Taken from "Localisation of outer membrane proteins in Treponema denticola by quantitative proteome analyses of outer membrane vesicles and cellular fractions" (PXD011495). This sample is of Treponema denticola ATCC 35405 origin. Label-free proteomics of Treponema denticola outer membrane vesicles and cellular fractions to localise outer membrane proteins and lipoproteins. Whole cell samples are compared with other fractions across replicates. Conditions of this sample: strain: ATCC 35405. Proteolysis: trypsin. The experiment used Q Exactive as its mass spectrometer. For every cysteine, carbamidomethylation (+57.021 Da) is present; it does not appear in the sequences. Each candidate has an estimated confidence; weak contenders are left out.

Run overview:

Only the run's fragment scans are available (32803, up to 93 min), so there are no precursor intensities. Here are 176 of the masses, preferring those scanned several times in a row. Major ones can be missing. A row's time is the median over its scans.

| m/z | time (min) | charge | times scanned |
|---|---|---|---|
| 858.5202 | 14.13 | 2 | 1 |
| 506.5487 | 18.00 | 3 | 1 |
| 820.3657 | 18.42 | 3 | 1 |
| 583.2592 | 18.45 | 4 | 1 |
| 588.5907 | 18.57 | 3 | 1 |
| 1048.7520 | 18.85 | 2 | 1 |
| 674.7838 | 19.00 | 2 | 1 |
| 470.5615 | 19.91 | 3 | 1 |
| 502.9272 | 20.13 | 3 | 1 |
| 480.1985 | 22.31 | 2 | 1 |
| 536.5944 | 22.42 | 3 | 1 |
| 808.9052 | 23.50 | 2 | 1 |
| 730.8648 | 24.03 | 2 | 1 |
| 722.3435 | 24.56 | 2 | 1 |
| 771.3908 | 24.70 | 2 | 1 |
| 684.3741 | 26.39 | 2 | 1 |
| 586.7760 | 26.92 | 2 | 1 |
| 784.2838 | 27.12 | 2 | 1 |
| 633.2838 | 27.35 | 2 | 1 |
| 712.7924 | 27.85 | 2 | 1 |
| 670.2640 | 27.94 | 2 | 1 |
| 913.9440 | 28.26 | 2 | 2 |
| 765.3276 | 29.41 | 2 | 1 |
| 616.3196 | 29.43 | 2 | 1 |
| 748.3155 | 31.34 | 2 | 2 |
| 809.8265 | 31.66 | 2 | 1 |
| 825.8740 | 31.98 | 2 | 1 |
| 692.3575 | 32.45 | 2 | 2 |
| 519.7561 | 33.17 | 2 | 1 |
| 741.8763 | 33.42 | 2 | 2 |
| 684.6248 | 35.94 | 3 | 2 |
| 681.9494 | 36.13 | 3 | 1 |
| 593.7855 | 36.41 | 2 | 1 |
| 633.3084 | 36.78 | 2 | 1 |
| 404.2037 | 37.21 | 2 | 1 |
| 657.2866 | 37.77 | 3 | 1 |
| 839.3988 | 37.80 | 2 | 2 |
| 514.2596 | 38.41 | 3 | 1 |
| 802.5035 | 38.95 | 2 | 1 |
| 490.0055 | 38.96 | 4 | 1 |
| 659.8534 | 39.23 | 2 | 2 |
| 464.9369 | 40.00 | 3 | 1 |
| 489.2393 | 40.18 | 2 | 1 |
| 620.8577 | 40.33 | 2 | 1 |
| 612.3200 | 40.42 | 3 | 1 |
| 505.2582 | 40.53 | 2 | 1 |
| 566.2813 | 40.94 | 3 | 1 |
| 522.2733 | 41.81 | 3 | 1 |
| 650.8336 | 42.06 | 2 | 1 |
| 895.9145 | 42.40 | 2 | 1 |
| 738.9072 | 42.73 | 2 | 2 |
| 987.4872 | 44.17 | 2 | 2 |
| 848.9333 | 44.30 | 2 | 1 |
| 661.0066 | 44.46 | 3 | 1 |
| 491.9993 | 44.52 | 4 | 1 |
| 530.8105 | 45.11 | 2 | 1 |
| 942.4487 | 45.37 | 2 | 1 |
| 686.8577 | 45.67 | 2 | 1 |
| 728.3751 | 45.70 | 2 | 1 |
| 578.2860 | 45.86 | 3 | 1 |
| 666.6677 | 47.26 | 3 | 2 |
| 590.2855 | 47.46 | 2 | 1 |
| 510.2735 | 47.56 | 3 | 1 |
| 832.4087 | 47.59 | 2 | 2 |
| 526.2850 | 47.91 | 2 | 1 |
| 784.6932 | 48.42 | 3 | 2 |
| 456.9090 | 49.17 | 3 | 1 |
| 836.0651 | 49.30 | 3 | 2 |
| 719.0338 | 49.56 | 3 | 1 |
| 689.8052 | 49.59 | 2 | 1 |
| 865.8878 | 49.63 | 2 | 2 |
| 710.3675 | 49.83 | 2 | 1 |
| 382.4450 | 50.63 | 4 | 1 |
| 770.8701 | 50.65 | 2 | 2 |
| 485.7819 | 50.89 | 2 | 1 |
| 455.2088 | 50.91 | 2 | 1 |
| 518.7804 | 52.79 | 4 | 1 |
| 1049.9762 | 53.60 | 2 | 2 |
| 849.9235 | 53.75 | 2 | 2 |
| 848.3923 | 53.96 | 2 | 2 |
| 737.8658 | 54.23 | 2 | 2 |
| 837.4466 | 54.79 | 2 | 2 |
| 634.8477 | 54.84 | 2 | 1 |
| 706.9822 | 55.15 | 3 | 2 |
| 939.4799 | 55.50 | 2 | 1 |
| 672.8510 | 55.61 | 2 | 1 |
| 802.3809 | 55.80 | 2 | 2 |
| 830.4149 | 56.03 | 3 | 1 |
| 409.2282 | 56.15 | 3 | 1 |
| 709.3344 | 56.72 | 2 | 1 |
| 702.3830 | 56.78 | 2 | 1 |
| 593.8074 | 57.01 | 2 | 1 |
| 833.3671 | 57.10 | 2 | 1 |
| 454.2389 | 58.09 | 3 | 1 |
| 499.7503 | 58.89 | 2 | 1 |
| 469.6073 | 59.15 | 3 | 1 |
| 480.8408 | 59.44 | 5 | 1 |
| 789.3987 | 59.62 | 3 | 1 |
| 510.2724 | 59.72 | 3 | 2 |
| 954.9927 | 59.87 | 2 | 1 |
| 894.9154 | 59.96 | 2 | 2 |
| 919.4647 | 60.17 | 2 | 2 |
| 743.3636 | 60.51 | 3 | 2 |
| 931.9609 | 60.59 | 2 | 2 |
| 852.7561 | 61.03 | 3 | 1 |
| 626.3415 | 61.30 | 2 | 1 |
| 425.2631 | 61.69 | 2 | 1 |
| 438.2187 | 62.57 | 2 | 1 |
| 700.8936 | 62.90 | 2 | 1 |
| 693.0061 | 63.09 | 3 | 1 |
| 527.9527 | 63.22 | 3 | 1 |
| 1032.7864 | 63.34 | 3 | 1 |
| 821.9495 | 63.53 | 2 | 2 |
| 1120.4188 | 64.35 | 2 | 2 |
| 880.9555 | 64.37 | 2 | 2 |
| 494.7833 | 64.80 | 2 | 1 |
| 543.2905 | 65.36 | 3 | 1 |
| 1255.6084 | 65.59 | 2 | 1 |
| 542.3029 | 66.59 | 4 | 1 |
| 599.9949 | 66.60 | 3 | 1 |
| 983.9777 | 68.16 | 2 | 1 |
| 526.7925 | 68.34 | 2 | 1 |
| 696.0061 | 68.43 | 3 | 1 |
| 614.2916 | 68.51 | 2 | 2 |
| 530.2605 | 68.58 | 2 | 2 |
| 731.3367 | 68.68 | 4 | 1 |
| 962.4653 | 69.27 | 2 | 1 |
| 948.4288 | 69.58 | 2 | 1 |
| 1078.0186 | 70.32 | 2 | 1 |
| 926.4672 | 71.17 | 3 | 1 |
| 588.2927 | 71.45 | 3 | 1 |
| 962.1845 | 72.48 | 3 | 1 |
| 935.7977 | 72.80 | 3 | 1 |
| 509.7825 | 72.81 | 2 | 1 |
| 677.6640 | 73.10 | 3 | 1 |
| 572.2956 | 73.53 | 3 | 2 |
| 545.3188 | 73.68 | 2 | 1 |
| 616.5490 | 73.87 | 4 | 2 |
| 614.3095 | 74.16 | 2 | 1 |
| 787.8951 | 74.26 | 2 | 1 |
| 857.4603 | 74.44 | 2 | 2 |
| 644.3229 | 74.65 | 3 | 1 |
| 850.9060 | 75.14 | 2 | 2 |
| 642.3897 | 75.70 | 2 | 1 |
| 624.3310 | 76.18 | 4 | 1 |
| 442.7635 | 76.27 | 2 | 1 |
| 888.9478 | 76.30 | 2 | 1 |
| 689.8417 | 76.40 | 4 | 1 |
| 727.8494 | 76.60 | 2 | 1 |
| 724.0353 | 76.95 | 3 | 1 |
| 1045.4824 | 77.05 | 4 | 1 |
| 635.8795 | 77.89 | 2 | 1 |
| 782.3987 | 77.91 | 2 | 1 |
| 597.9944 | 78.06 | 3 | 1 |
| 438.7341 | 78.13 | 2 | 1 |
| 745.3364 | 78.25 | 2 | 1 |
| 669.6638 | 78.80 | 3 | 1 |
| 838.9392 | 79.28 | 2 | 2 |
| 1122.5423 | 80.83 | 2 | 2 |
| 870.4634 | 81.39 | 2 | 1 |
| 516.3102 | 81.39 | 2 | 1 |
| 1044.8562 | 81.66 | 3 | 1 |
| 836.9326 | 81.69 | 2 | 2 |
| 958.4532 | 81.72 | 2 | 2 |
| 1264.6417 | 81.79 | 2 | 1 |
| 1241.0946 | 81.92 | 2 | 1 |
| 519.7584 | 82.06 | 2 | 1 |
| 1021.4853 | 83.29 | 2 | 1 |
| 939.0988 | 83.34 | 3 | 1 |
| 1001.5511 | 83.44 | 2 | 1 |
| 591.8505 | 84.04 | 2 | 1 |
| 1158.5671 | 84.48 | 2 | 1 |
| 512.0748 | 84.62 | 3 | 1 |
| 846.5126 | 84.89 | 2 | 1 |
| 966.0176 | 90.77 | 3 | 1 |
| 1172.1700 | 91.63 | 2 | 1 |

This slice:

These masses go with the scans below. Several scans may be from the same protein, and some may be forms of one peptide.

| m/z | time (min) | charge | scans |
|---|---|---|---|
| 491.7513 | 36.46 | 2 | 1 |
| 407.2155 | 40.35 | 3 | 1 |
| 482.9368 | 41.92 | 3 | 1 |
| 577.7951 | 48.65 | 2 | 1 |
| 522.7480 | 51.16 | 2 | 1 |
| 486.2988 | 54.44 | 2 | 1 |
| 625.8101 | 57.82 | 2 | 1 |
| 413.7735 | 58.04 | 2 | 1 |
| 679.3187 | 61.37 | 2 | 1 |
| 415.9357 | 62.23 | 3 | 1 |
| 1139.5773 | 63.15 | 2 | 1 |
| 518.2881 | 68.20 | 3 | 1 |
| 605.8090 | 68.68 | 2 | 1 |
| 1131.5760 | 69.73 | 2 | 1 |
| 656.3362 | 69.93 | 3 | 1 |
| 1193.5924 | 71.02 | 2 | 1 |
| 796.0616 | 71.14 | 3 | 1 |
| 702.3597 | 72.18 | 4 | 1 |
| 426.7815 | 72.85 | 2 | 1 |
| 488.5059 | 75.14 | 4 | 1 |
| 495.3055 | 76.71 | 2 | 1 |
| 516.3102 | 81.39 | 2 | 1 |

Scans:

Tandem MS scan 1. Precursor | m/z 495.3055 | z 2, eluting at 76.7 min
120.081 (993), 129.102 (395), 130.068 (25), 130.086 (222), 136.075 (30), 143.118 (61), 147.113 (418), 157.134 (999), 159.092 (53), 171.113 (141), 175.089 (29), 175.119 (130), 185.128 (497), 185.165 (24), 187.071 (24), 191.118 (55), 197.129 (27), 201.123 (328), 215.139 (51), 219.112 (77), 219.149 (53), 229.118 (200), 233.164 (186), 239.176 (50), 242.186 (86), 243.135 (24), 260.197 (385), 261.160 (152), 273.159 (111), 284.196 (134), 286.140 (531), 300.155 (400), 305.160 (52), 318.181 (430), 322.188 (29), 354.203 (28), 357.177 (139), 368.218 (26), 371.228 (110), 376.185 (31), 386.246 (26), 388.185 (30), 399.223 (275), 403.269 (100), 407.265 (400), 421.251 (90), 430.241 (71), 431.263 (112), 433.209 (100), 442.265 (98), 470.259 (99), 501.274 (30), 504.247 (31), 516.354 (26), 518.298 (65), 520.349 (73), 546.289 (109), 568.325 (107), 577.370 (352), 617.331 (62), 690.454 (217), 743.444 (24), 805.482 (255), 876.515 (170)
Ions assigned: y_1 at 147.113 | y_2 at 260.197 | y_3 at 407.265 | y_4 at 520.349 | y_5 at 577.370 | y_6 at 690.454 | y_7 at 805.482 | y_8 at 876.515 | b_2 at 185.128 | b_3 at 300.155 | b_5 at 470.259 | y_1-H2O at 129.102 | y_1-NH3 at 130.086 | y_2-H2O at 242.186 | a_2 at 157.134 | a_5 at 442.265 | IG-CO internal at 143.118 | IG internal at 171.113 | AD internal at 187.071 | DI-CO internal at 201.123 | DI internal at 229.118 | LF-CO internal at 233.164 | LF internal at 261.160 | IGL internal at 284.196 | DIG internal at 286.140 | GLF internal at 318.181 | ADIG internal at 357.177 | DIGL internal at 399.223 | IGLF internal at 431.263 | imm. F at 120.081
ID: LADIGLFLK - confident
Source protein: ATP-dependent 6-phosphofructokinase (pfk, Q73RM4)

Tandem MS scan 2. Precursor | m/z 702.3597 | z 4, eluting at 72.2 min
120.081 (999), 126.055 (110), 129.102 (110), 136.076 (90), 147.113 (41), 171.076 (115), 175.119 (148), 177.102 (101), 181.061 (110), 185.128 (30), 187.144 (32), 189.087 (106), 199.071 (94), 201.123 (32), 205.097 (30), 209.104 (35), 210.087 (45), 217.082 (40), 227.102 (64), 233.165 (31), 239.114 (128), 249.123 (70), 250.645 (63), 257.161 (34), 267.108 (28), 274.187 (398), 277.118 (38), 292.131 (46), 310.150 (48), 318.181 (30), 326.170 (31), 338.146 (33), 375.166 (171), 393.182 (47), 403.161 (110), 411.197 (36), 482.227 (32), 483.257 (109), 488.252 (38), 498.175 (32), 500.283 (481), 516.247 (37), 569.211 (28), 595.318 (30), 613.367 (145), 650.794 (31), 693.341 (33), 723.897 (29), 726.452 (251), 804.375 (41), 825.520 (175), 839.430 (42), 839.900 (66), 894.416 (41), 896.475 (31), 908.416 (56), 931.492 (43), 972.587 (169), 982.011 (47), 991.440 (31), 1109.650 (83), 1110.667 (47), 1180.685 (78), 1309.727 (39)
Ions assigned: y_1 at 175.119 | y_2 at 274.187 | y_4 at 500.283 | y_4 2+ at 250.645 | y_5 at 613.367 | y_6 at 726.452 | y_7 at 825.520 | y_8 at 972.587 | y_9 at 1109.650 | y_10 at 1180.685 | y_11 at 1309.727 | y_12 2+ at 723.897 | y_14 2+ at 839.430 | y_16 2+ at 931.492 | y_17 2+ at 982.011 | b_2 at 217.082 | y_2-NH3 at 257.161 | y_4-NH3 at 483.257 | b_2-H2O at 199.071 | b_4-H2O at 403.161 | b_5-H2O at 516.247 | b_15-H2O 2+ at 804.375 | b_17-H2O 2+ at 908.416 | a_2 at 189.087 | GF-CO internal at 177.102 | IA internal at 185.128 | GF internal at 205.097 | AH internal at 209.104 | PE internal at 227.102 | TH internal at 239.114 | HE internal at 267.108 | SGF internal at 292.131 | ATH internal at 310.150 | GFI internal at 318.181 | PEV internal at 326.170 | HEA internal at 338.146 | ATHT internal at 411.197 | ACHE internal at 498.175 | imm. F at 120.081
ID: ESGFIATHTAIACHEAHFVLIPEVR selected as M+1 - confident
Source protein: ATP-dependent 6-phosphofructokinase (pfk, Q73RM4)

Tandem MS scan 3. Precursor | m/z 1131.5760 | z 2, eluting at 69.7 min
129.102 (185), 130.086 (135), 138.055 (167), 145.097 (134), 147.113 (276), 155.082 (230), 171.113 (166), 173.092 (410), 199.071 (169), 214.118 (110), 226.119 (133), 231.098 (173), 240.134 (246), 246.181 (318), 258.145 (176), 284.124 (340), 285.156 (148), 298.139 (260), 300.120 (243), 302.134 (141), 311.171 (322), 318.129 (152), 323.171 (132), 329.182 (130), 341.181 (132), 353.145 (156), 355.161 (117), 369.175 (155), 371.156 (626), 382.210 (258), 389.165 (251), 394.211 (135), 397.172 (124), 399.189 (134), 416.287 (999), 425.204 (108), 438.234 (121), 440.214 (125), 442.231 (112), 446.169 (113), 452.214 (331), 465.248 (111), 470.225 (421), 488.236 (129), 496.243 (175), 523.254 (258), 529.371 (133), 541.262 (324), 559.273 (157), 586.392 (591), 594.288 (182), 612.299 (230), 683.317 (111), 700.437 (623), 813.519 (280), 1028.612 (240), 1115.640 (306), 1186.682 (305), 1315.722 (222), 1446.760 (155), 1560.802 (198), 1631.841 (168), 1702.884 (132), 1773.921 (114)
Ions assigned: y_1 at 147.113 | y_2 at 246.181 | y_4 at 416.287 | y_5 at 529.371 | y_6 at 586.392 | y_7 at 700.437 | y_8 at 813.519 | y_10 at 1028.612 | y_11 at 1115.640 | y_12 at 1186.682 | y_13 at 1315.722 | y_14 at 1446.760 | y_15 at 1560.802 | y_16 at 1631.841 | y_17 at 1702.884 | y_18 at 1773.921 | b_2 at 173.092 | b_3 at 302.134 | b_4 at 389.165 | b_5 at 488.236 | b_6 at 559.273 | y_1-H2O at 129.102 | y_1-NH3 at 130.086 | b_2-H2O at 155.082 | b_3-H2O at 284.124 | b_4-H2O at 371.156 | b_5-H2O at 470.225 | b_6-H2O at 541.262 | b_7-H2O at 612.299 | a_2 at 145.097 | VA internal at 171.113 | AAA internal at 214.118 | TE internal at 231.098 | SVA-H2O internal at 240.134 | SVA internal at 258.145 | ING internal at 285.156 | TES-H2O internal at 300.120 | SQI-H2O internal at 311.171 | TES internal at 318.129 | SQI internal at 329.182 | ANME internal at 446.169
ID: ATESVAAANMEASSQINGIGLVK selected as M+1 - confident
Source protein: ATP-dependent 6-phosphofructokinase (pfk, Q73RM4)

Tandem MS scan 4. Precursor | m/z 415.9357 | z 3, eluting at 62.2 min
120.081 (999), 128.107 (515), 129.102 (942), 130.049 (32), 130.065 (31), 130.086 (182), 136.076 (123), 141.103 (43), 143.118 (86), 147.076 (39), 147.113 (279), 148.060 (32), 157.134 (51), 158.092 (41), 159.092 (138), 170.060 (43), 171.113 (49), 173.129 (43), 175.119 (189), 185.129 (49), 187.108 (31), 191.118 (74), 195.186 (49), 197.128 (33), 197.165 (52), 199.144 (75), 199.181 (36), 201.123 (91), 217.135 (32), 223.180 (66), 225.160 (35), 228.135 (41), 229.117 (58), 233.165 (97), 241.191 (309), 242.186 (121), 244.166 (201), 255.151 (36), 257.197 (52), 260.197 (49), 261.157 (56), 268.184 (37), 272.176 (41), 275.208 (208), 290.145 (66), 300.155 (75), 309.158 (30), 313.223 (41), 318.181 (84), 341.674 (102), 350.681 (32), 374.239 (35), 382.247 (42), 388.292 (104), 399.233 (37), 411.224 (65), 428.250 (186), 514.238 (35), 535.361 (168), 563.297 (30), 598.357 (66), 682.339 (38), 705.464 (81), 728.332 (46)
Ions assigned: y_1 at 147.113 | y_2 at 275.208 | y_3 at 388.292 | y_4 at 535.361 | y_4 2+ at 268.184 | y_6 at 705.464 | b_2 at 242.186 | b_3 at 313.223 | b_4 at 428.250 | b_6 at 598.357 | y_1-H2O at 129.102 | y_1-NH3 at 130.086 | y_2-H2O at 257.197 | b_2-NH3 at 225.160 | b_4-NH3 at 411.224 | LAD internal at 300.155 | GLF internal at 318.181 | imm. F at 120.081
ID: KLADIGLFLKK - confident
Source protein: ATP-dependent 6-phosphofructokinase (pfk, Q73RM4)

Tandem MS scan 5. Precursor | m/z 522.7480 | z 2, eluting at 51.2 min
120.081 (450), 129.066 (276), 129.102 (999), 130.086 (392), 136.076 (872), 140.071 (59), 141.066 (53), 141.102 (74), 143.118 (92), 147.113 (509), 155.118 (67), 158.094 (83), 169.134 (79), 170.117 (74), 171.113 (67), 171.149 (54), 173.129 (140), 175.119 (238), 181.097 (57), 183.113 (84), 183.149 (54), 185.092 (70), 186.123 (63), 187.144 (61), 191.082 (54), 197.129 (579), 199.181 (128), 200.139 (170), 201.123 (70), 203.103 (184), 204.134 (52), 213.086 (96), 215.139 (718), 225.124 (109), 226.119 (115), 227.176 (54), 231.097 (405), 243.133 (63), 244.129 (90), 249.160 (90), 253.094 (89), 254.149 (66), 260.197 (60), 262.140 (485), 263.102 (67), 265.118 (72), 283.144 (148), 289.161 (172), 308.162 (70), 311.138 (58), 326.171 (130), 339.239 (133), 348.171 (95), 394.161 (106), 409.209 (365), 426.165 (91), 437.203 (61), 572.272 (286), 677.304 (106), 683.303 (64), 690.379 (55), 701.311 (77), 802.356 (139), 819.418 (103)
Ions assigned: y_1 at 147.113 | y_2 at 262.140 | y_3 at 409.209 | y_4 at 572.272 | y_5 at 701.311 | y_6 at 802.356 | b_2 at 243.133 | y_1-H2O at 129.102 | y_1-NH3 at 130.086 | y_2-H2O at 244.129 | y_5-H2O at 683.303 | b_2-H2O at 225.124 | b_3-H2O at 326.171 | a_2 at 215.139 | TE-CO internal at 203.103 | TE-H2O internal at 213.086 | TE internal at 231.097 | FD internal at 263.102 | YF-CO internal at 283.144 | YF internal at 311.138 | TEY internal at 394.161 | YFD internal at 426.165 | imm. F at 120.081 | imm. Y at 136.076
ID: EITEYFDK - confident
Source protein: ATP-dependent 6-phosphofructokinase (pfk, Q73RM4)

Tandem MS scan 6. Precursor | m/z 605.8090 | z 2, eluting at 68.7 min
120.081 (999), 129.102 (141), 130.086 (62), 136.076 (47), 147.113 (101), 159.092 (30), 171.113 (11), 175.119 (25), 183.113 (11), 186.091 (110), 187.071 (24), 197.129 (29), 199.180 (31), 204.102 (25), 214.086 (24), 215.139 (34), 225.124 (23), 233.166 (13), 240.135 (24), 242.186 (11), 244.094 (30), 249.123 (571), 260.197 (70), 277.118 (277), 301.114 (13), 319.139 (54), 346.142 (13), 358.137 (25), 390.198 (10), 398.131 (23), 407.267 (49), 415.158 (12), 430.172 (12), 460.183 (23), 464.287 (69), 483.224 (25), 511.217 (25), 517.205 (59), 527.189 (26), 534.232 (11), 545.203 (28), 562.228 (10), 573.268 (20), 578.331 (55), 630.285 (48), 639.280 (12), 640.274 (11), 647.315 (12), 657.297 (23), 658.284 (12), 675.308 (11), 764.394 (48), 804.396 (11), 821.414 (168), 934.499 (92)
Ions assigned: y_1 at 147.113 | y_2 at 260.197 | y_3 at 407.267 | y_4 at 464.287 | y_5 at 578.331 | y_7 at 764.394 | y_8 at 821.414 | y_9 at 934.499 | b_2 at 277.118 | b_3 at 390.198 | y_1-H2O at 129.102 | y_1-NH3 at 130.086 | y_2-H2O at 242.186 | y_8-NH3 at 804.396 | a_2 at 249.123 | LG internal at 171.113 | GE internal at 187.071 | EN internal at 244.094 | GEN internal at 301.114 | NGF internal at 319.139 | GGEN internal at 358.137 | imm. F at 120.081
ID: FELGGENGFLK - confident
Source protein: ATP-dependent 6-phosphofructokinase (pfk, Q73RM4)

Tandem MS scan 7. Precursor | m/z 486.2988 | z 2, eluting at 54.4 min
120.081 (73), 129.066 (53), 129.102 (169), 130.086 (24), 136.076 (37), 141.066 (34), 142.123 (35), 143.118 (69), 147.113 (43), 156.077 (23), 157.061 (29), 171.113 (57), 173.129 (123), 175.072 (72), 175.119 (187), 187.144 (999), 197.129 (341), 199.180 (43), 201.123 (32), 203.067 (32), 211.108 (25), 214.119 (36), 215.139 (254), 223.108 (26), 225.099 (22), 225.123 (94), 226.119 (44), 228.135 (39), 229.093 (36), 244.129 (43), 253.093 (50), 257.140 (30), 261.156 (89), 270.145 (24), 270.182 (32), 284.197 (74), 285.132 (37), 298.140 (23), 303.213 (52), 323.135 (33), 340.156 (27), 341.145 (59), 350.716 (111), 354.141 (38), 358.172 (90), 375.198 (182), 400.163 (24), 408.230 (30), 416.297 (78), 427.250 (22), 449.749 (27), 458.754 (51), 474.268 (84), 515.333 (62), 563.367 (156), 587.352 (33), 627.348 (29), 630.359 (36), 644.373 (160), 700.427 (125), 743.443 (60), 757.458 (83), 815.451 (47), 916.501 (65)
Ions assigned: y_1 at 147.113 | y_2 at 261.156 | y_3 at 375.198 | y_4 at 474.268 | y_5 at 587.352 | y_6 at 644.373 | y_7 at 757.458 | b_2 at 215.139 | y_1-H2O at 129.102 | y_1-NH3 at 130.086 | y_2-NH3 at 244.129 | y_3-NH3 at 358.172 | y_6-NH3 at 627.348 | b_2-H2O at 197.129 | a_2 at 187.144 | IG-CO internal at 143.118 | IG internal at 171.113 | VN internal at 214.119 | NN internal at 229.093 | GLV internal at 270.182 | LIG internal at 284.197
ID: TLIGLVNNK - confident
Source protein: ATP-dependent 6-phosphofructokinase (pfk, Q73RM4)

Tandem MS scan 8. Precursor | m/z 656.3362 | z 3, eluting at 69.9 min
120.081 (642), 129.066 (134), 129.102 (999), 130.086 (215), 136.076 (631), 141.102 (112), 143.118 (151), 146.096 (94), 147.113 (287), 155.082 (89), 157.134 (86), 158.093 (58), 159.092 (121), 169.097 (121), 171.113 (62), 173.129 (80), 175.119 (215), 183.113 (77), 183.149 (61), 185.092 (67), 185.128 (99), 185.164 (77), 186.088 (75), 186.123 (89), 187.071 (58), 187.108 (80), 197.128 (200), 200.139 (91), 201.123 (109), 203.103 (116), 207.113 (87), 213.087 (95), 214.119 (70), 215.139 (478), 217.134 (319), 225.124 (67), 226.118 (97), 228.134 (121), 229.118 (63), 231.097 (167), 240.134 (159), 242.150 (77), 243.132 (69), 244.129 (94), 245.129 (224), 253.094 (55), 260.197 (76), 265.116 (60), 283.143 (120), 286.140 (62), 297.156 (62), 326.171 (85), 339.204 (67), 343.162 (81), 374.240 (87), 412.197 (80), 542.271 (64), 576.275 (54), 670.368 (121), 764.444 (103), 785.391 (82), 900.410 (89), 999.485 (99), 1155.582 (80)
Ions assigned: y_1 at 147.113 | y_2 at 260.197 | y_3 at 374.240 | b_2 at 243.132 | y_1-H2O at 129.102 | y_1-NH3 at 130.086 | y_7-CH4SO at 764.444 | b_2-H2O at 225.124 | b_3-H2O at 326.171 | a_2 at 215.139 | imm. F at 120.081 | imm. Y at 136.076
ID: EITEYFDKIGM[Oxidation]HINLK - probable
Source protein: ATP-dependent 6-phosphofructokinase (pfk, Q73RM4)

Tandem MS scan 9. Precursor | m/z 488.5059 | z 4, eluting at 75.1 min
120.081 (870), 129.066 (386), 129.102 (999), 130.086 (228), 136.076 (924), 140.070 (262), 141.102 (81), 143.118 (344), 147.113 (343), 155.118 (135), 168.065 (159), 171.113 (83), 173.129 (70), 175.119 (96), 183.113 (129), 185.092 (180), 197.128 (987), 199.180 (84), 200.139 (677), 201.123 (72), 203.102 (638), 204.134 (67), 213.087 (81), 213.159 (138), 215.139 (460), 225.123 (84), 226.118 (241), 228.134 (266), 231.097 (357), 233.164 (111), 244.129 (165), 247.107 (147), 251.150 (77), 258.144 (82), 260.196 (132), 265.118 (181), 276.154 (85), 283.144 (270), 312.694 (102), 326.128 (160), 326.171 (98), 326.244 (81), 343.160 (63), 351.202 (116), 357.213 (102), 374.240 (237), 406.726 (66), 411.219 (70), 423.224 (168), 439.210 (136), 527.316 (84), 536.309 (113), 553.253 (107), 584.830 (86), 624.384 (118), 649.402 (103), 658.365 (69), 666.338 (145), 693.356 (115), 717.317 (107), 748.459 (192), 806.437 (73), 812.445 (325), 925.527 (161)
Against scan 8, this peptide measures about 15.99 Da lighter. Shared peaks include scan 8's y_1, y_2 and y_3.
Ions assigned: y_1 at 147.113 | y_2 at 260.196 | y_3 at 374.240 | y_5 at 624.384 | y_5 2+ at 312.694 | y_7 at 812.445 | y_7 2+ at 406.726 | y_8 at 925.527 | y_9 2+ at 527.316 | y_10 2+ at 584.830 | y_11 2+ at 658.365 | y_1-H2O at 129.102 | y_1-NH3 at 130.086 | y_3-NH3 at 357.213 | b_2-H2O at 225.123 | b_3-H2O at 326.171 | a_2 at 215.139 | GMH internal at 326.128 | IGMH internal at 439.210 | imm. F at 120.081 | imm. Y at 136.076
ID: EITEYFDKIGMHINLK - confident
Source protein: ATP-dependent 6-phosphofructokinase (pfk, Q73RM4)

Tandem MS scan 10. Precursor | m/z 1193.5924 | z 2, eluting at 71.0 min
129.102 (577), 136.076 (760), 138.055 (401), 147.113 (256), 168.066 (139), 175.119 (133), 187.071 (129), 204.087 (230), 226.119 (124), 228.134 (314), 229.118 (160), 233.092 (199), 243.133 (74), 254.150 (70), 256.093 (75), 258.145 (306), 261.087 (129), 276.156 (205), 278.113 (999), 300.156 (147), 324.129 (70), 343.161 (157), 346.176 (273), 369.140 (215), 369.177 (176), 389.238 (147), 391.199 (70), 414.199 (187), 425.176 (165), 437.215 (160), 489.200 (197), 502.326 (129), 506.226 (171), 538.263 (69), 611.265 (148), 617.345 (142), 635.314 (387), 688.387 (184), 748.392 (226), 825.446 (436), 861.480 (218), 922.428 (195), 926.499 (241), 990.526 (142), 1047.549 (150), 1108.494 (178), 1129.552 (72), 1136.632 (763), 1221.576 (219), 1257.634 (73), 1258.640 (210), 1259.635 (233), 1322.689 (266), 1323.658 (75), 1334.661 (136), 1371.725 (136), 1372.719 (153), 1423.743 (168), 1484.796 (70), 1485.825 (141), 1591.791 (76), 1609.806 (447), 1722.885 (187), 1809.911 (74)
Ions assigned: y_1 at 147.113 | y_2 at 276.156 | y_3 at 389.238 | y_4 at 502.326 | y_5 at 617.345 | y_6 at 688.387 | y_7 at 825.446 | y_8 at 926.499 | y_10 at 1136.632 | y_12 at 1322.689 | y_13 at 1423.743 | y_15 at 1609.806 | y_16 at 1722.885 | y_17 at 1809.911 | b_2 at 278.113 | b_3 at 391.199 | b_4 at 506.226 | y_1-H2O at 129.102 | y_2-H2O at 258.145 | y_15-H2O at 1591.791 | b_2-NH3 at 261.087 | b_4-NH3 at 489.200 | DA internal at 187.071 | NL internal at 228.134 | LD internal at 229.118 | IE internal at 243.133 | LDA internal at 300.156 | HAD internal at 324.129 | NLD internal at 343.161 | NLDA internal at 414.199 | THAD internal at 425.176 | HADI internal at 437.215 | PLTHAD internal at 635.314 | imm. Y at 136.076
ID: YNLDASLGETGEPLTHADIIEK - confident
Source protein: ATP-dependent 6-phosphofructokinase (pfk, Q73RM4)

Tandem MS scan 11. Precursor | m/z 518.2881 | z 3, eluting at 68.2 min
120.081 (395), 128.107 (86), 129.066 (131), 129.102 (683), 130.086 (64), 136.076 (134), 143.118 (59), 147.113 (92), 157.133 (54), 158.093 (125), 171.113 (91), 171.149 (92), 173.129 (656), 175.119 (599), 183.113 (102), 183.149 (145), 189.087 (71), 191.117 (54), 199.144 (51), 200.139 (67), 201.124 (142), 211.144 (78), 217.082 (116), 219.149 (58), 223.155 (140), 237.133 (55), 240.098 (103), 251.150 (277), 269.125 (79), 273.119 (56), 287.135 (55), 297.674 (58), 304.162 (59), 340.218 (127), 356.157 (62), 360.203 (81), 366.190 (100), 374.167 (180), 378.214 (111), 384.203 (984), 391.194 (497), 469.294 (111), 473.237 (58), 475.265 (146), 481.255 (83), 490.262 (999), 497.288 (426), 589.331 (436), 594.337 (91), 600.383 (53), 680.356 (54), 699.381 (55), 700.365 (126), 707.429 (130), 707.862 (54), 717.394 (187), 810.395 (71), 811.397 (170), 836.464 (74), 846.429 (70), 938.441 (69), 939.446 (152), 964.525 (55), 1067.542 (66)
Ions assigned: y_1 at 175.119 | y_2 at 304.162 | y_3 at 391.194 | y_4 at 490.262 | y_5 at 589.331 | y_6 at 717.394 | y_7 at 846.429 | b_3 at 384.203 | b_4 at 497.288 | b_5 at 594.337 | b_5 2+ at 297.674 | b_6 at 707.429 | b_7 at 836.464 | b_8 at 964.525 | y_1-NH3 at 158.093 | y_2-NH3 at 287.135 | y_3-NH3 at 374.167 | y_4-NH3 at 473.237 | y_6-H2O at 699.381 | y_6-NH3 at 700.365 | b_3-H2O at 366.190 | a_2 at 219.149 | a_4 at 469.294 | VV-CO internal at 171.149 | LP-CO internal at 183.149 | SE-CO internal at 189.087 | VV internal at 199.144 | LP internal at 211.144 | SE internal at 217.082 | HL-CO internal at 223.155 | VH internal at 237.133 | HL internal at 251.150 | imm. F at 120.081
ID: FVHLPIEQVVSER - confident
Source protein: ATP-dependent 6-phosphofructokinase (pfk, Q73RM4)

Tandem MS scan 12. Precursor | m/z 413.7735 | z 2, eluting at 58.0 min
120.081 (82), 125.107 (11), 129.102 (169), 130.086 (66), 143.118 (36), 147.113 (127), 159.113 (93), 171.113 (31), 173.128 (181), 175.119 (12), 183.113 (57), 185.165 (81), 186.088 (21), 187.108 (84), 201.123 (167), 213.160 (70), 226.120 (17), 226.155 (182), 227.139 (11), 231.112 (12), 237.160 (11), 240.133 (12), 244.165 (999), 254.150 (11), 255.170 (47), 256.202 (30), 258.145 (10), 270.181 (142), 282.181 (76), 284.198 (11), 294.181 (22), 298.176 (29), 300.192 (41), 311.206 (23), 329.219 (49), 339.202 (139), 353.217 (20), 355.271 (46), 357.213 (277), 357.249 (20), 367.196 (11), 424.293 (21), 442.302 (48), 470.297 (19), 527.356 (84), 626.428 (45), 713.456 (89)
Ions assigned: y_1 at 147.113 | y_2 at 244.165 | y_3 at 357.249 | y_5 at 527.356 | y_6 at 626.428 | y_7 at 713.456 | b_2 at 201.123 | b_3 at 300.192 | b_5 at 470.297 | y_1-H2O at 129.102 | y_1-NH3 at 130.086 | y_2-H2O at 226.155 | y_2-NH3 at 227.139 | b_2-H2O at 183.113 | b_3-H2O at 282.181 | a_2 at 173.128 | a_5 at 442.302 | IG-CO internal at 143.118 | SV-CO internal at 159.113 | IG internal at 171.113 | VI-CO internal at 185.165 | SV internal at 187.108 | VI internal at 213.160 | VIG internal at 270.181 | IGI internal at 284.198 | SVIG internal at 357.213
ID: ISVIGIPK - confident
Source protein: ATP-dependent 6-phosphofructokinase (pfk, Q73RM4)

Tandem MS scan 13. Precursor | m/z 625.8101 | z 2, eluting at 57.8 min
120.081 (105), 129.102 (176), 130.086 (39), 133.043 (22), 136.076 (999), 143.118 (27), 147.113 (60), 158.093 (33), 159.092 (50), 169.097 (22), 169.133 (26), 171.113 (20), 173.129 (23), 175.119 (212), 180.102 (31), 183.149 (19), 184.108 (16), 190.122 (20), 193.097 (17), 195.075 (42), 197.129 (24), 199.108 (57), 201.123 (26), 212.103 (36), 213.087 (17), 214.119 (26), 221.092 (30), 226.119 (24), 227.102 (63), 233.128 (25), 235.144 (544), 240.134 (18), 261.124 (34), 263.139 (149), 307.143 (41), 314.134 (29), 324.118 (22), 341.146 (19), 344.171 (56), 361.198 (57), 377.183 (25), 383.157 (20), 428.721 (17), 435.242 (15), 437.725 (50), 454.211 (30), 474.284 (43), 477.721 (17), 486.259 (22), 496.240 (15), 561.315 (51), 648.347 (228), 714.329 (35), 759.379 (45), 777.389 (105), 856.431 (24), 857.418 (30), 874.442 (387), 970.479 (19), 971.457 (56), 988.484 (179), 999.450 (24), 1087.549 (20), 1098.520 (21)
Ions assigned: y_1 at 175.119 | y_2 at 361.198 | y_3 at 474.284 | y_4 at 561.315 | y_5 at 648.347 | y_6 at 777.389 | y_7 at 874.442 | y_7 2+ at 437.725 | y_8 at 988.484 | y_9 at 1087.549 | b_2 at 263.139 | b_3 at 377.183 | y_1-NH3 at 158.093 | y_2-NH3 at 344.171 | y_6-H2O at 759.379 | y_7-H2O at 856.431 | y_7-NH3 at 857.418 | y_7-H2O 2+ at 428.721 | y_8-H2O at 970.479 | y_8-NH3 at 971.457 | a_2 at 235.144 | SL-CO internal at 173.129 | NP-CO internal at 184.108 | PE-CO internal at 199.108 | SL internal at 201.123 | NP internal at 212.103 | VN internal at 214.119 | PE internal at 227.102 | PES internal at 314.134 | NPE internal at 341.146 | imm. Y at 136.076 | imm. W at 159.092
ID: YVNPESSLWR - confident
Source protein: ATP-dependent 6-phosphofructokinase (pfk, Q73RM4)

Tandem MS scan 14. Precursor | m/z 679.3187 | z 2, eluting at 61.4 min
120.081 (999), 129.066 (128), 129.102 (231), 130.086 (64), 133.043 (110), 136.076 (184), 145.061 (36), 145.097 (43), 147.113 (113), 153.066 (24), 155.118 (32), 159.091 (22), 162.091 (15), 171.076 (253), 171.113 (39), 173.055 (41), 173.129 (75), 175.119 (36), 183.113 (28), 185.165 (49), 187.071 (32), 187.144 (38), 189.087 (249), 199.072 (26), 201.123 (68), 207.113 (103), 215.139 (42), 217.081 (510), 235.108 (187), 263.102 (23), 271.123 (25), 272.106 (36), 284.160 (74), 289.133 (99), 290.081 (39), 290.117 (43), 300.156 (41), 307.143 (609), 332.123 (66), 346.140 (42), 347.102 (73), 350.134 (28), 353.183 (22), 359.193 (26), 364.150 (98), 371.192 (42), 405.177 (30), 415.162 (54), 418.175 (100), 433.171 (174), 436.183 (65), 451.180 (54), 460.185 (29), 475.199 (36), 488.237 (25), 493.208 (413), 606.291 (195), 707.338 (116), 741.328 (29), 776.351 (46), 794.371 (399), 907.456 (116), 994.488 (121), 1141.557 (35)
Ions assigned: y_1 at 147.113 | y_2 at 307.143 | y_3 at 436.183 | y_4 at 493.208 | y_5 at 606.291 | y_6 at 707.338 | y_7 at 794.371 | y_8 at 907.456 | y_9 at 994.488 | y_10 at 1141.557 | b_2 at 217.081 | b_3 at 364.150 | b_4 at 451.180 | y_1-H2O at 129.102 | y_1-NH3 at 130.086 | y_2-H2O at 289.133 | y_2-NH3 at 290.117 | y_3-H2O at 418.175 | y_4-H2O at 475.199 | b_2-H2O at 199.072 | b_3-H2O at 346.140 | b_4-H2O at 433.171 | a_2 at 189.087 | LG internal at 171.113 | SI-CO internal at 173.129 | SI-H2O internal at 183.113 | GE internal at 187.071 | TL-CO internal at 187.144 | SI internal at 201.123 | FS-CO internal at 207.113 | TL internal at 215.139 | FS internal at 235.108 | DF internal at 263.102 | EC internal at 290.081 | LGE internal at 300.156 | DFS-H2O internal at 332.123 | GEC internal at 347.102 | DFS internal at 350.134 | STLG internal at 359.193 | LGEC internal at 460.185 | imm. F at 120.081 | imm. C(cam) at 133.043
ID: TDFSISTLGECK - confident
Source protein: ATP-dependent 6-phosphofructokinase (pfk, Q73RM4)

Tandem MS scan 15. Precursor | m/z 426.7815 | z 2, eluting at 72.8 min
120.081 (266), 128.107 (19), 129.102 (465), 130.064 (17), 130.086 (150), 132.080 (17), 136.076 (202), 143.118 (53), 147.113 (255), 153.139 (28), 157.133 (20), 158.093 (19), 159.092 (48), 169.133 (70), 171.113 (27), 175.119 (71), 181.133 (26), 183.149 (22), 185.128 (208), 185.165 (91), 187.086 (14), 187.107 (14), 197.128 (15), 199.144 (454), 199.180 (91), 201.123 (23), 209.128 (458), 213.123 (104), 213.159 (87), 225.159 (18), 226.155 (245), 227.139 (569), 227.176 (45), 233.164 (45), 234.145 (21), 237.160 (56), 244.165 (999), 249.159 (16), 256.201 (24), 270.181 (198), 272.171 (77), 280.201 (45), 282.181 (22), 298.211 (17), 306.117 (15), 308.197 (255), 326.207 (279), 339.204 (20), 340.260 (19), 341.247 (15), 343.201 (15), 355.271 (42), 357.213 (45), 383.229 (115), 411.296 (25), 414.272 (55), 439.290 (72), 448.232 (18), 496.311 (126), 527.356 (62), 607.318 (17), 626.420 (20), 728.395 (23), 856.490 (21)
Against scan 12, the neutral mass is about 26.02 Da heavier. Shared peaks include scan 12's y_1, y_2, y_5 and y_6. Shifted by that mass: scan 12's b_2 to 227.139, b_3 to 326.207, b_5 to 496.311.
Ions assigned: y_1 at 147.113 | y_2 at 244.165 | y_4 at 414.272 | y_5 at 527.356 | y_6 at 626.420 | b_2 at 227.139 | b_3 at 326.207 | b_4 at 439.290 | b_5 at 496.311 | y_1-H2O at 129.102 | y_1-NH3 at 130.086 | y_2-H2O at 226.155 | b_2-H2O at 209.128 | b_3-H2O at 308.197 | a_2 at 199.144 | a_3 at 298.211 | a_4 at 411.296 | IG-CO internal at 143.118 | IG internal at 171.113 | VI-CO internal at 185.165 | SV internal at 187.107 | VI internal at 213.159 | VIG internal at 270.181 | SVIG internal at 357.213
ID: [Delta:H(2)C(2)]-ISVIGIPK - probable
Source protein: ATP-dependent 6-phosphofructokinase (pfk, Q73RM4)

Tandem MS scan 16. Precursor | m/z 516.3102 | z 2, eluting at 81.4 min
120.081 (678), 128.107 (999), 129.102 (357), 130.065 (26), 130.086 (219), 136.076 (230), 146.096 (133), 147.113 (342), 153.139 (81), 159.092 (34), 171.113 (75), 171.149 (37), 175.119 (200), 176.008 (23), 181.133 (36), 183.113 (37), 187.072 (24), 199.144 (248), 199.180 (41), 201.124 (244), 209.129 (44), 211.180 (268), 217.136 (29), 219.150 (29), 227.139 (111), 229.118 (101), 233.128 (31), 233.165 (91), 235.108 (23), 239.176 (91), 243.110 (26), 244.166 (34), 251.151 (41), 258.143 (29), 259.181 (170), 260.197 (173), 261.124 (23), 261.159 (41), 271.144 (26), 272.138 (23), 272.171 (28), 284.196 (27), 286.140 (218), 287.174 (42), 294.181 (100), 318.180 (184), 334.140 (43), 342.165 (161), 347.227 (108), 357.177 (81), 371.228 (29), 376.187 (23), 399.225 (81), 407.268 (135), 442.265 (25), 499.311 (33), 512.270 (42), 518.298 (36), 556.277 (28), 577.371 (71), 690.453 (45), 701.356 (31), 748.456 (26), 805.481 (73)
Against scan 1, this peptide measures about 42.01 Da heavier. Recurring here: scan 1's y_1, y_2, y_3, y_5, y_6 and y_7. Moved by the same mass: scan 1's b_2 to 227.139, b_3 to 342.165, b_5 to 512.270.
Ions assigned: y_1 at 147.113 | y_2 at 260.197 | y_3 at 407.268 | y_5 at 577.371 | y_6 at 690.453 | y_7 at 805.481 | b_2 at 227.139 | b_3 at 342.165 | b_5 at 512.270 | y_1-H2O at 129.102 | y_1-NH3 at 130.086 | b_2-H2O at 209.129 | a_1 at 128.107 | a_2 at 199.144 | IG internal at 171.113 | AD internal at 187.072 | DI-CO internal at 201.124 | DI internal at 229.118 | LF-CO internal at 233.165 | LF internal at 261.159 | IGL internal at 284.196 | DIG internal at 286.140 | GLF internal at 318.180 | ADIG internal at 357.177 | DIGL internal at 399.225 | imm. F at 120.081
ID: [Acetyl]-LADIGLFLK - probable
Source protein: ATP-dependent 6-phosphofructokinase (pfk, Q73RM4)

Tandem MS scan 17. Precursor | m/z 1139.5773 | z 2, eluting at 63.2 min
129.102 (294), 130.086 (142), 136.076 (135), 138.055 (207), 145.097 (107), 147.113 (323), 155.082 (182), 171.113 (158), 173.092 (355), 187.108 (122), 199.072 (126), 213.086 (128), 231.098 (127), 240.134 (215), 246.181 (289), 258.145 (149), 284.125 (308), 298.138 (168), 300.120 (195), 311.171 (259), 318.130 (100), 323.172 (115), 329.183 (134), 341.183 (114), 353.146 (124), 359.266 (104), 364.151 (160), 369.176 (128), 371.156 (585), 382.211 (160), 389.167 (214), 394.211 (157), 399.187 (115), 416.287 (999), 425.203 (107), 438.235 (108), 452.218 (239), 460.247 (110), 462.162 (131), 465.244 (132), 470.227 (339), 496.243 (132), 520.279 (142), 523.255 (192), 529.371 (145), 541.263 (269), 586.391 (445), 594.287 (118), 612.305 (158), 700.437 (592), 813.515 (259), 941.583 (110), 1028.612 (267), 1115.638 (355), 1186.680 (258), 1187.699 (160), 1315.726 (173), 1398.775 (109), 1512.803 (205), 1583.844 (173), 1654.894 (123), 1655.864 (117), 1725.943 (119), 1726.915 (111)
Ions assigned: y_1 at 147.113 | y_2 at 246.181 | y_3 at 359.266 | y_4 at 416.287 | y_5 at 529.371 | y_6 at 586.391 | y_7 at 700.437 | y_8 at 813.515 | y_9 at 941.583 | y_10 at 1028.612 | y_11 at 1115.638 | y_12 at 1186.680 | y_13 at 1315.726 | b_2 at 173.092 | b_4 at 389.167 | y_1-H2O at 129.102 | y_1-NH3 at 130.086 | y_15-CH4SO at 1512.803 | y_16-CH4SO at 1583.844 | b_2-H2O at 155.082 | b_3-H2O at 284.125 | b_4-H2O at 371.156 | b_5-H2O at 470.227 | b_6-H2O at 541.263 | b_7-H2O at 612.305 | a_2 at 145.097 | VA internal at 171.113 | SV internal at 187.108 | TE-H2O internal at 213.086 | TE internal at 231.098 | SVA-H2O internal at 240.134 | SVA internal at 258.145 | TES-H2O internal at 300.120 | SQI-H2O internal at 311.171 | TES internal at 318.130 | SQI internal at 329.183 | ANM[Oxidation]E internal at 462.162
ID: ATESVAAANM[Oxidation]EASSQINGIGLVK selected as M+1 - confident
Source protein: ATP-dependent 6-phosphofructokinase (pfk, Q73RM4)

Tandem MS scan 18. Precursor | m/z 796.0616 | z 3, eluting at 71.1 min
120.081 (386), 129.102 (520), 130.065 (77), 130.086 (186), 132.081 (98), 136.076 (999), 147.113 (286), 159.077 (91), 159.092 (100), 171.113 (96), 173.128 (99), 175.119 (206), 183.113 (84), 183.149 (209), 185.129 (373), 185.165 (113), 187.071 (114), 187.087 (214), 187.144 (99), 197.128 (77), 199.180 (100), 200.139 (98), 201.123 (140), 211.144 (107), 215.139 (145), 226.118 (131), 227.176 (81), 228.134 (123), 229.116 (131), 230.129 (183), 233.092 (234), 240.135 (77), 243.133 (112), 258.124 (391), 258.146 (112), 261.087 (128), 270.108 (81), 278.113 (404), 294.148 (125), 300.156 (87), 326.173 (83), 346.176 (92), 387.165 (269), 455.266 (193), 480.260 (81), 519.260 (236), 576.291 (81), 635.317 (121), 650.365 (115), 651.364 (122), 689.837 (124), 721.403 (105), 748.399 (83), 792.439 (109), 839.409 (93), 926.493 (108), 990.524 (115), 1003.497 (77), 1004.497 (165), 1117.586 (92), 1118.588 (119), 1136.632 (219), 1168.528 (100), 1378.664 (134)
The same neutral mass as scan 10, at another charge and at about the same time. The peaks in common include scan 10's b_2, y_1, y_8 and y_10.
Ions assigned: y_1 at 147.113 | y_8 at 926.493 | y_10 at 1136.632 | b_2 at 278.113 | y_1-H2O at 129.102 | y_1-NH3 at 130.086 | y_2-H2O at 258.146 | b_2-NH3 at 261.087 | LDA internal at 300.156 | PLTHAD internal at 635.317 | imm. Y at 136.076
ID: YNLDASLGETGEPLTHADIIEK - possible
Source protein: ATP-dependent 6-phosphofructokinase (pfk, Q73RM4), if the peptide is right

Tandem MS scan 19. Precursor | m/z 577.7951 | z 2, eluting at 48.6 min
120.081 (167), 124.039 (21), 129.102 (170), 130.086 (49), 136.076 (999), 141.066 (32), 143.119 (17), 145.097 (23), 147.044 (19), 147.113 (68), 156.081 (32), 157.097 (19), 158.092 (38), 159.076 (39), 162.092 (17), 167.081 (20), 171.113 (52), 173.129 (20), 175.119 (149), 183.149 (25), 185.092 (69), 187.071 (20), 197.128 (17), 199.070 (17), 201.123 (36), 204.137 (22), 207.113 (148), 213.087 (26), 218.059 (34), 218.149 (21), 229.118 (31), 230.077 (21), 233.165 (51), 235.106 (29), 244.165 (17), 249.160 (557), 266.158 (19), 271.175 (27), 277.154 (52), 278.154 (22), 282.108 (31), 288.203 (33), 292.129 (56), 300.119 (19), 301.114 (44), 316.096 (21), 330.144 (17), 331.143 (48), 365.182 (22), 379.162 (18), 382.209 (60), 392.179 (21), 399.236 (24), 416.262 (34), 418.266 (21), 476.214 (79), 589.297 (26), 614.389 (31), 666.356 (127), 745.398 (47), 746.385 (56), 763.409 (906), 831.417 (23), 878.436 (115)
Ions assigned: y_1 at 175.119 | y_2 at 288.203 | y_3 at 416.262 | y_5 at 666.356 | y_6 at 763.409 | y_6 2+ at 382.209 | y_7 at 878.436 | b_2 at 277.154 | b_3 at 392.179 | y_1-NH3 at 158.092 | y_2-NH3 at 271.175 | y_3-NH3 at 399.236 | y_6-H2O at 745.398 | y_6-NH3 at 746.385 | a_2 at 249.160 | PS-CO internal at 157.097 | PS-H2O internal at 167.081 | PS internal at 185.092 | ID-CO internal at 201.123 | DP internal at 213.087 | ID internal at 229.118 | DPS-H2O internal at 282.108 | YQ internal at 292.129 | DPS internal at 300.119 | SYQ internal at 379.162 | PSYQ internal at 476.214 | PSYQI internal at 589.297 | imm. Y at 136.076
ID: YIDPSYQIR - confident
Source protein: ATP-dependent 6-phosphofructokinase (pfk, Q73RM4)

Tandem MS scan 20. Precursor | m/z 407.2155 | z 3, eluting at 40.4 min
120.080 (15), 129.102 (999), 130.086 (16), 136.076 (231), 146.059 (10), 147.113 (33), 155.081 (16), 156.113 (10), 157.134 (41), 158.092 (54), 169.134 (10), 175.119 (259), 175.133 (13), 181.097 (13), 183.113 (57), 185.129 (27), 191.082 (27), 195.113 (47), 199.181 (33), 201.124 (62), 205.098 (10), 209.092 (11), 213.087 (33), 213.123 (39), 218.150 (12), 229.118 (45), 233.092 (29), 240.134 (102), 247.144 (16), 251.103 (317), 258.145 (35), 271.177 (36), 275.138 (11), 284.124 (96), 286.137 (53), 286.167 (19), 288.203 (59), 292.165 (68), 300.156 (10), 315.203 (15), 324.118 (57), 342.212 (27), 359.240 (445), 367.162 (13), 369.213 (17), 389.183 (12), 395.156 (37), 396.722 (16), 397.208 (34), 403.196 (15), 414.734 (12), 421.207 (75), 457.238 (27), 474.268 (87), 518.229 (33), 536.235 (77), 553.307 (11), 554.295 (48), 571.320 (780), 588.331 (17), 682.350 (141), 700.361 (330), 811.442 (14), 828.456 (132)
Ions assigned: y_1 at 175.119 | y_2 at 288.203 | y_3 at 359.240 | y_4 at 474.268 | y_5 at 571.320 | y_5 2+ at 286.167 | y_6 at 700.361 | y_7 at 828.456 | y_7 2+ at 414.734 | b_2 at 229.118 | y_1-NH3 at 158.092 | y_2-NH3 at 271.177 | y_3-NH3 at 342.212 | y_4-NH3 at 457.238 | y_5-H2O at 553.307 | y_5-NH3 at 554.295 | y_6-H2O at 682.350 | a_2 at 201.124 | AL-CO internal at 157.134 | AL internal at 185.129 | PD internal at 213.087 | KE-H2O internal at 240.134 | KE internal at 258.145 | PDA internal at 284.124 | YK internal at 292.165 | DAL internal at 300.156 | PDAL internal at 397.208 | YKE-H2O internal at 403.196 | YKE internal at 421.207 | DYKE internal at 536.235 | imm. Y at 136.076
ID: IDYKEPDALR - confident
Source protein: Small ribosomal subunit protein bS18 (rpsR, Q73M34)

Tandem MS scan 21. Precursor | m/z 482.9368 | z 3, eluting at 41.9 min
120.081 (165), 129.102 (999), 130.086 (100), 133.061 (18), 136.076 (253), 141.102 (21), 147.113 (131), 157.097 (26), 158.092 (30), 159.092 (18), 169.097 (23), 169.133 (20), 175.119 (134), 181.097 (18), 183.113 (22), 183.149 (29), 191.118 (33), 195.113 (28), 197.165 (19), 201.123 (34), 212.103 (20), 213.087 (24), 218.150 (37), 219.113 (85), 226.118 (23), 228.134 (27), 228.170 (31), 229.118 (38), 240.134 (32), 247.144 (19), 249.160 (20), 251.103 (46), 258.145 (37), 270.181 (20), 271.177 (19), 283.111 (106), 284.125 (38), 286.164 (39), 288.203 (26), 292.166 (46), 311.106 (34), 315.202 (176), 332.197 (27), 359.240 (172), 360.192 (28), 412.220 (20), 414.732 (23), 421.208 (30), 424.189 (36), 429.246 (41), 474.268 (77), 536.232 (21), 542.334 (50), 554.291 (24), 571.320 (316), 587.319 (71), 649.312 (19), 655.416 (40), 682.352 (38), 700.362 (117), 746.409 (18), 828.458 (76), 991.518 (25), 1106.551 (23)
Relative to scan 20, this peptide measures about 227.16 Da heavier. The peaks in common include that scan's y_2, y_3, y_4, y_5, y_5 2+, y_6, y_7 and y_7 2+.
Ions assigned: y_1 at 175.119 | y_2 at 288.203 | y_3 at 359.240 | y_4 at 474.268 | y_5 at 571.320 | y_5 2+ at 286.164 | y_6 at 700.362 | y_7 at 828.458 | y_7 2+ at 414.732 | y_8 at 991.518 | y_9 at 1106.551 | b_2 at 228.170 | y_1-NH3 at 158.092 | y_2-NH3 at 271.177 | y_5-NH3 at 554.291 | y_6-H2O at 682.352 | PDA internal at 284.125 | YKE internal at 421.208 | DYKE internal at 536.232 | imm. Y at 136.076
ID: VKIDYKEPDALR - confident
Source protein: Small ribosomal subunit protein bS18 (rpsR, Q73M34)

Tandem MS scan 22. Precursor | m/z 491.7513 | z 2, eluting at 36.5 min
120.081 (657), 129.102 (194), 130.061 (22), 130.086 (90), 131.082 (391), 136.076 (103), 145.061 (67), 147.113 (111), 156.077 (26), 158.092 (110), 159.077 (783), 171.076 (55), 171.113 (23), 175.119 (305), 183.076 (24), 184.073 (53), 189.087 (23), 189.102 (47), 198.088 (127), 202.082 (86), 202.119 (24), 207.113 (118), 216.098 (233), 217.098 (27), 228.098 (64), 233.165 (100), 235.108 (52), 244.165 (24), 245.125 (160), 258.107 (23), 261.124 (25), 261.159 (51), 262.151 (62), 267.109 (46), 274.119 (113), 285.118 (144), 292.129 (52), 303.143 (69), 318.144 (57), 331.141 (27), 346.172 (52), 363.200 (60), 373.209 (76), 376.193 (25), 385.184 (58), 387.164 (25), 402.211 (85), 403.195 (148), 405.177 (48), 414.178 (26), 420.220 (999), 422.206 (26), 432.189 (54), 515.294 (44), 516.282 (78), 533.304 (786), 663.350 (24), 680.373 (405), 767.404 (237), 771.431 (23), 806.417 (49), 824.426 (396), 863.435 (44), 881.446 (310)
Ions assigned: y_1 at 175.119 | y_2 at 262.151 | y_3 at 363.200 | y_4 at 420.220 | y_5 at 533.304 | y_6 at 680.373 | y_7 at 767.404 | y_8 at 824.426 | y_9 at 881.446 | b_2 at 159.077 | b_3 at 216.098 | y_1-NH3 at 158.092 | y_2-NH3 at 245.125 | y_3-NH3 at 346.172 | y_4-H2O at 402.211 | y_4-NH3 at 403.195 | y_5-H2O at 515.294 | y_5-NH3 at 516.282 | y_6-NH3 at 663.350 | y_8-H2O at 806.417 | y_9-H2O at 863.435 | b_3-H2O at 198.088 | b_4-H2O at 285.118 | b_5-H2O at 432.189 | a_2 at 131.082 | GS internal at 145.061 | TS-H2O internal at 171.076 | LG internal at 171.113 | GGS-H2O internal at 184.073 | TS internal at 189.087 | GGS internal at 202.082 | SF-CO internal at 207.113 | SF-H2O internal at 217.098 | FL-CO internal at 233.165 | SF internal at 235.108 | FL internal at 261.159 | GSF-H2O internal at 274.119 | GSF internal at 292.129 | imm. F at 120.081
ID: TGGSFLGTSR - confident
Source protein: ATP-dependent 6-phosphofructokinase (pfk, Q73RM4)

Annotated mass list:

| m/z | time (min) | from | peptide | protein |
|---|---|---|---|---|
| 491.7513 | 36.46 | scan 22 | TGGSFLGTSR | pfk |
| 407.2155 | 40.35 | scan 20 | IDYKEPDALR | rpsR |
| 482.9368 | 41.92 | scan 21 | VKIDYKEPDALR | rpsR |
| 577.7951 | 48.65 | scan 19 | YIDPSYQIR | pfk |
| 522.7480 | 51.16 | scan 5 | EITEYFDK | pfk |
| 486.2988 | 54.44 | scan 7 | TLIGLVNNK | pfk |
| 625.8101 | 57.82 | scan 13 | YVNPESSLWR | pfk |
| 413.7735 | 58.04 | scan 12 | ISVIGIPK | pfk |
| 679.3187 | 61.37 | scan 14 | TDFSISTLGECK | pfk |
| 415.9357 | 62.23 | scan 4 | KLADIGLFLKK | pfk |
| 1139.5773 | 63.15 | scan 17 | ATESVAAANM[Oxidation]EASSQINGIGLVK selected as M+1 | pfk |
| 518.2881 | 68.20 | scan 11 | FVHLPIEQVVSER | pfk |
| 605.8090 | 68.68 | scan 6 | FELGGENGFLK | pfk |
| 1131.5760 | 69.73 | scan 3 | ATESVAAANMEASSQINGIGLVK selected as M+1 | pfk |
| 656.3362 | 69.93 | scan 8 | EITEYFDKIGM[Oxidation]HINLK | pfk |
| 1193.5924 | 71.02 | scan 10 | YNLDASLGETGEPLTHADIIEK | pfk |
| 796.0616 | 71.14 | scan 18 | YNLDASLGETGEPLTHADIIEK (uncertain) | pfk, if the peptide is right |
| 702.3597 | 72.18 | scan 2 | ESGFIATHTAIACHEAHFVLIPEVR selected as M+1 | pfk |
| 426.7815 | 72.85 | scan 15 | [Delta:H(2)C(2)]-ISVIGIPK | pfk |
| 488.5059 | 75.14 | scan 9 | EITEYFDKIGMHINLK | pfk |
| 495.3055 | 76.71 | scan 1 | LADIGLFLK | pfk |
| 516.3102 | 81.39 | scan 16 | [Acetyl]-LADIGLFLK | pfk |

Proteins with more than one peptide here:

- Scans 1, 2, 3, 4, 5, 6, 7, 8, 9, 10, 11, 12, 13, 14, 15, 16, 17, 19 and 22: 15 peptides of ATP-dependent 6-phosphofructokinase (pfk, Q73RM4). These scans cover residues 4-15, 42-63, 143-152, 199-206, 228-250, 255-290, 328-363, 393-414 and 416-425 of its 438 residues. Scan 18 may belong here too.
- Scans 20 and 21: 2 peptides of Small ribosomal subunit protein bS18 (rpsR, Q73M34). These scans cover residues 34-45 of its 89 residues.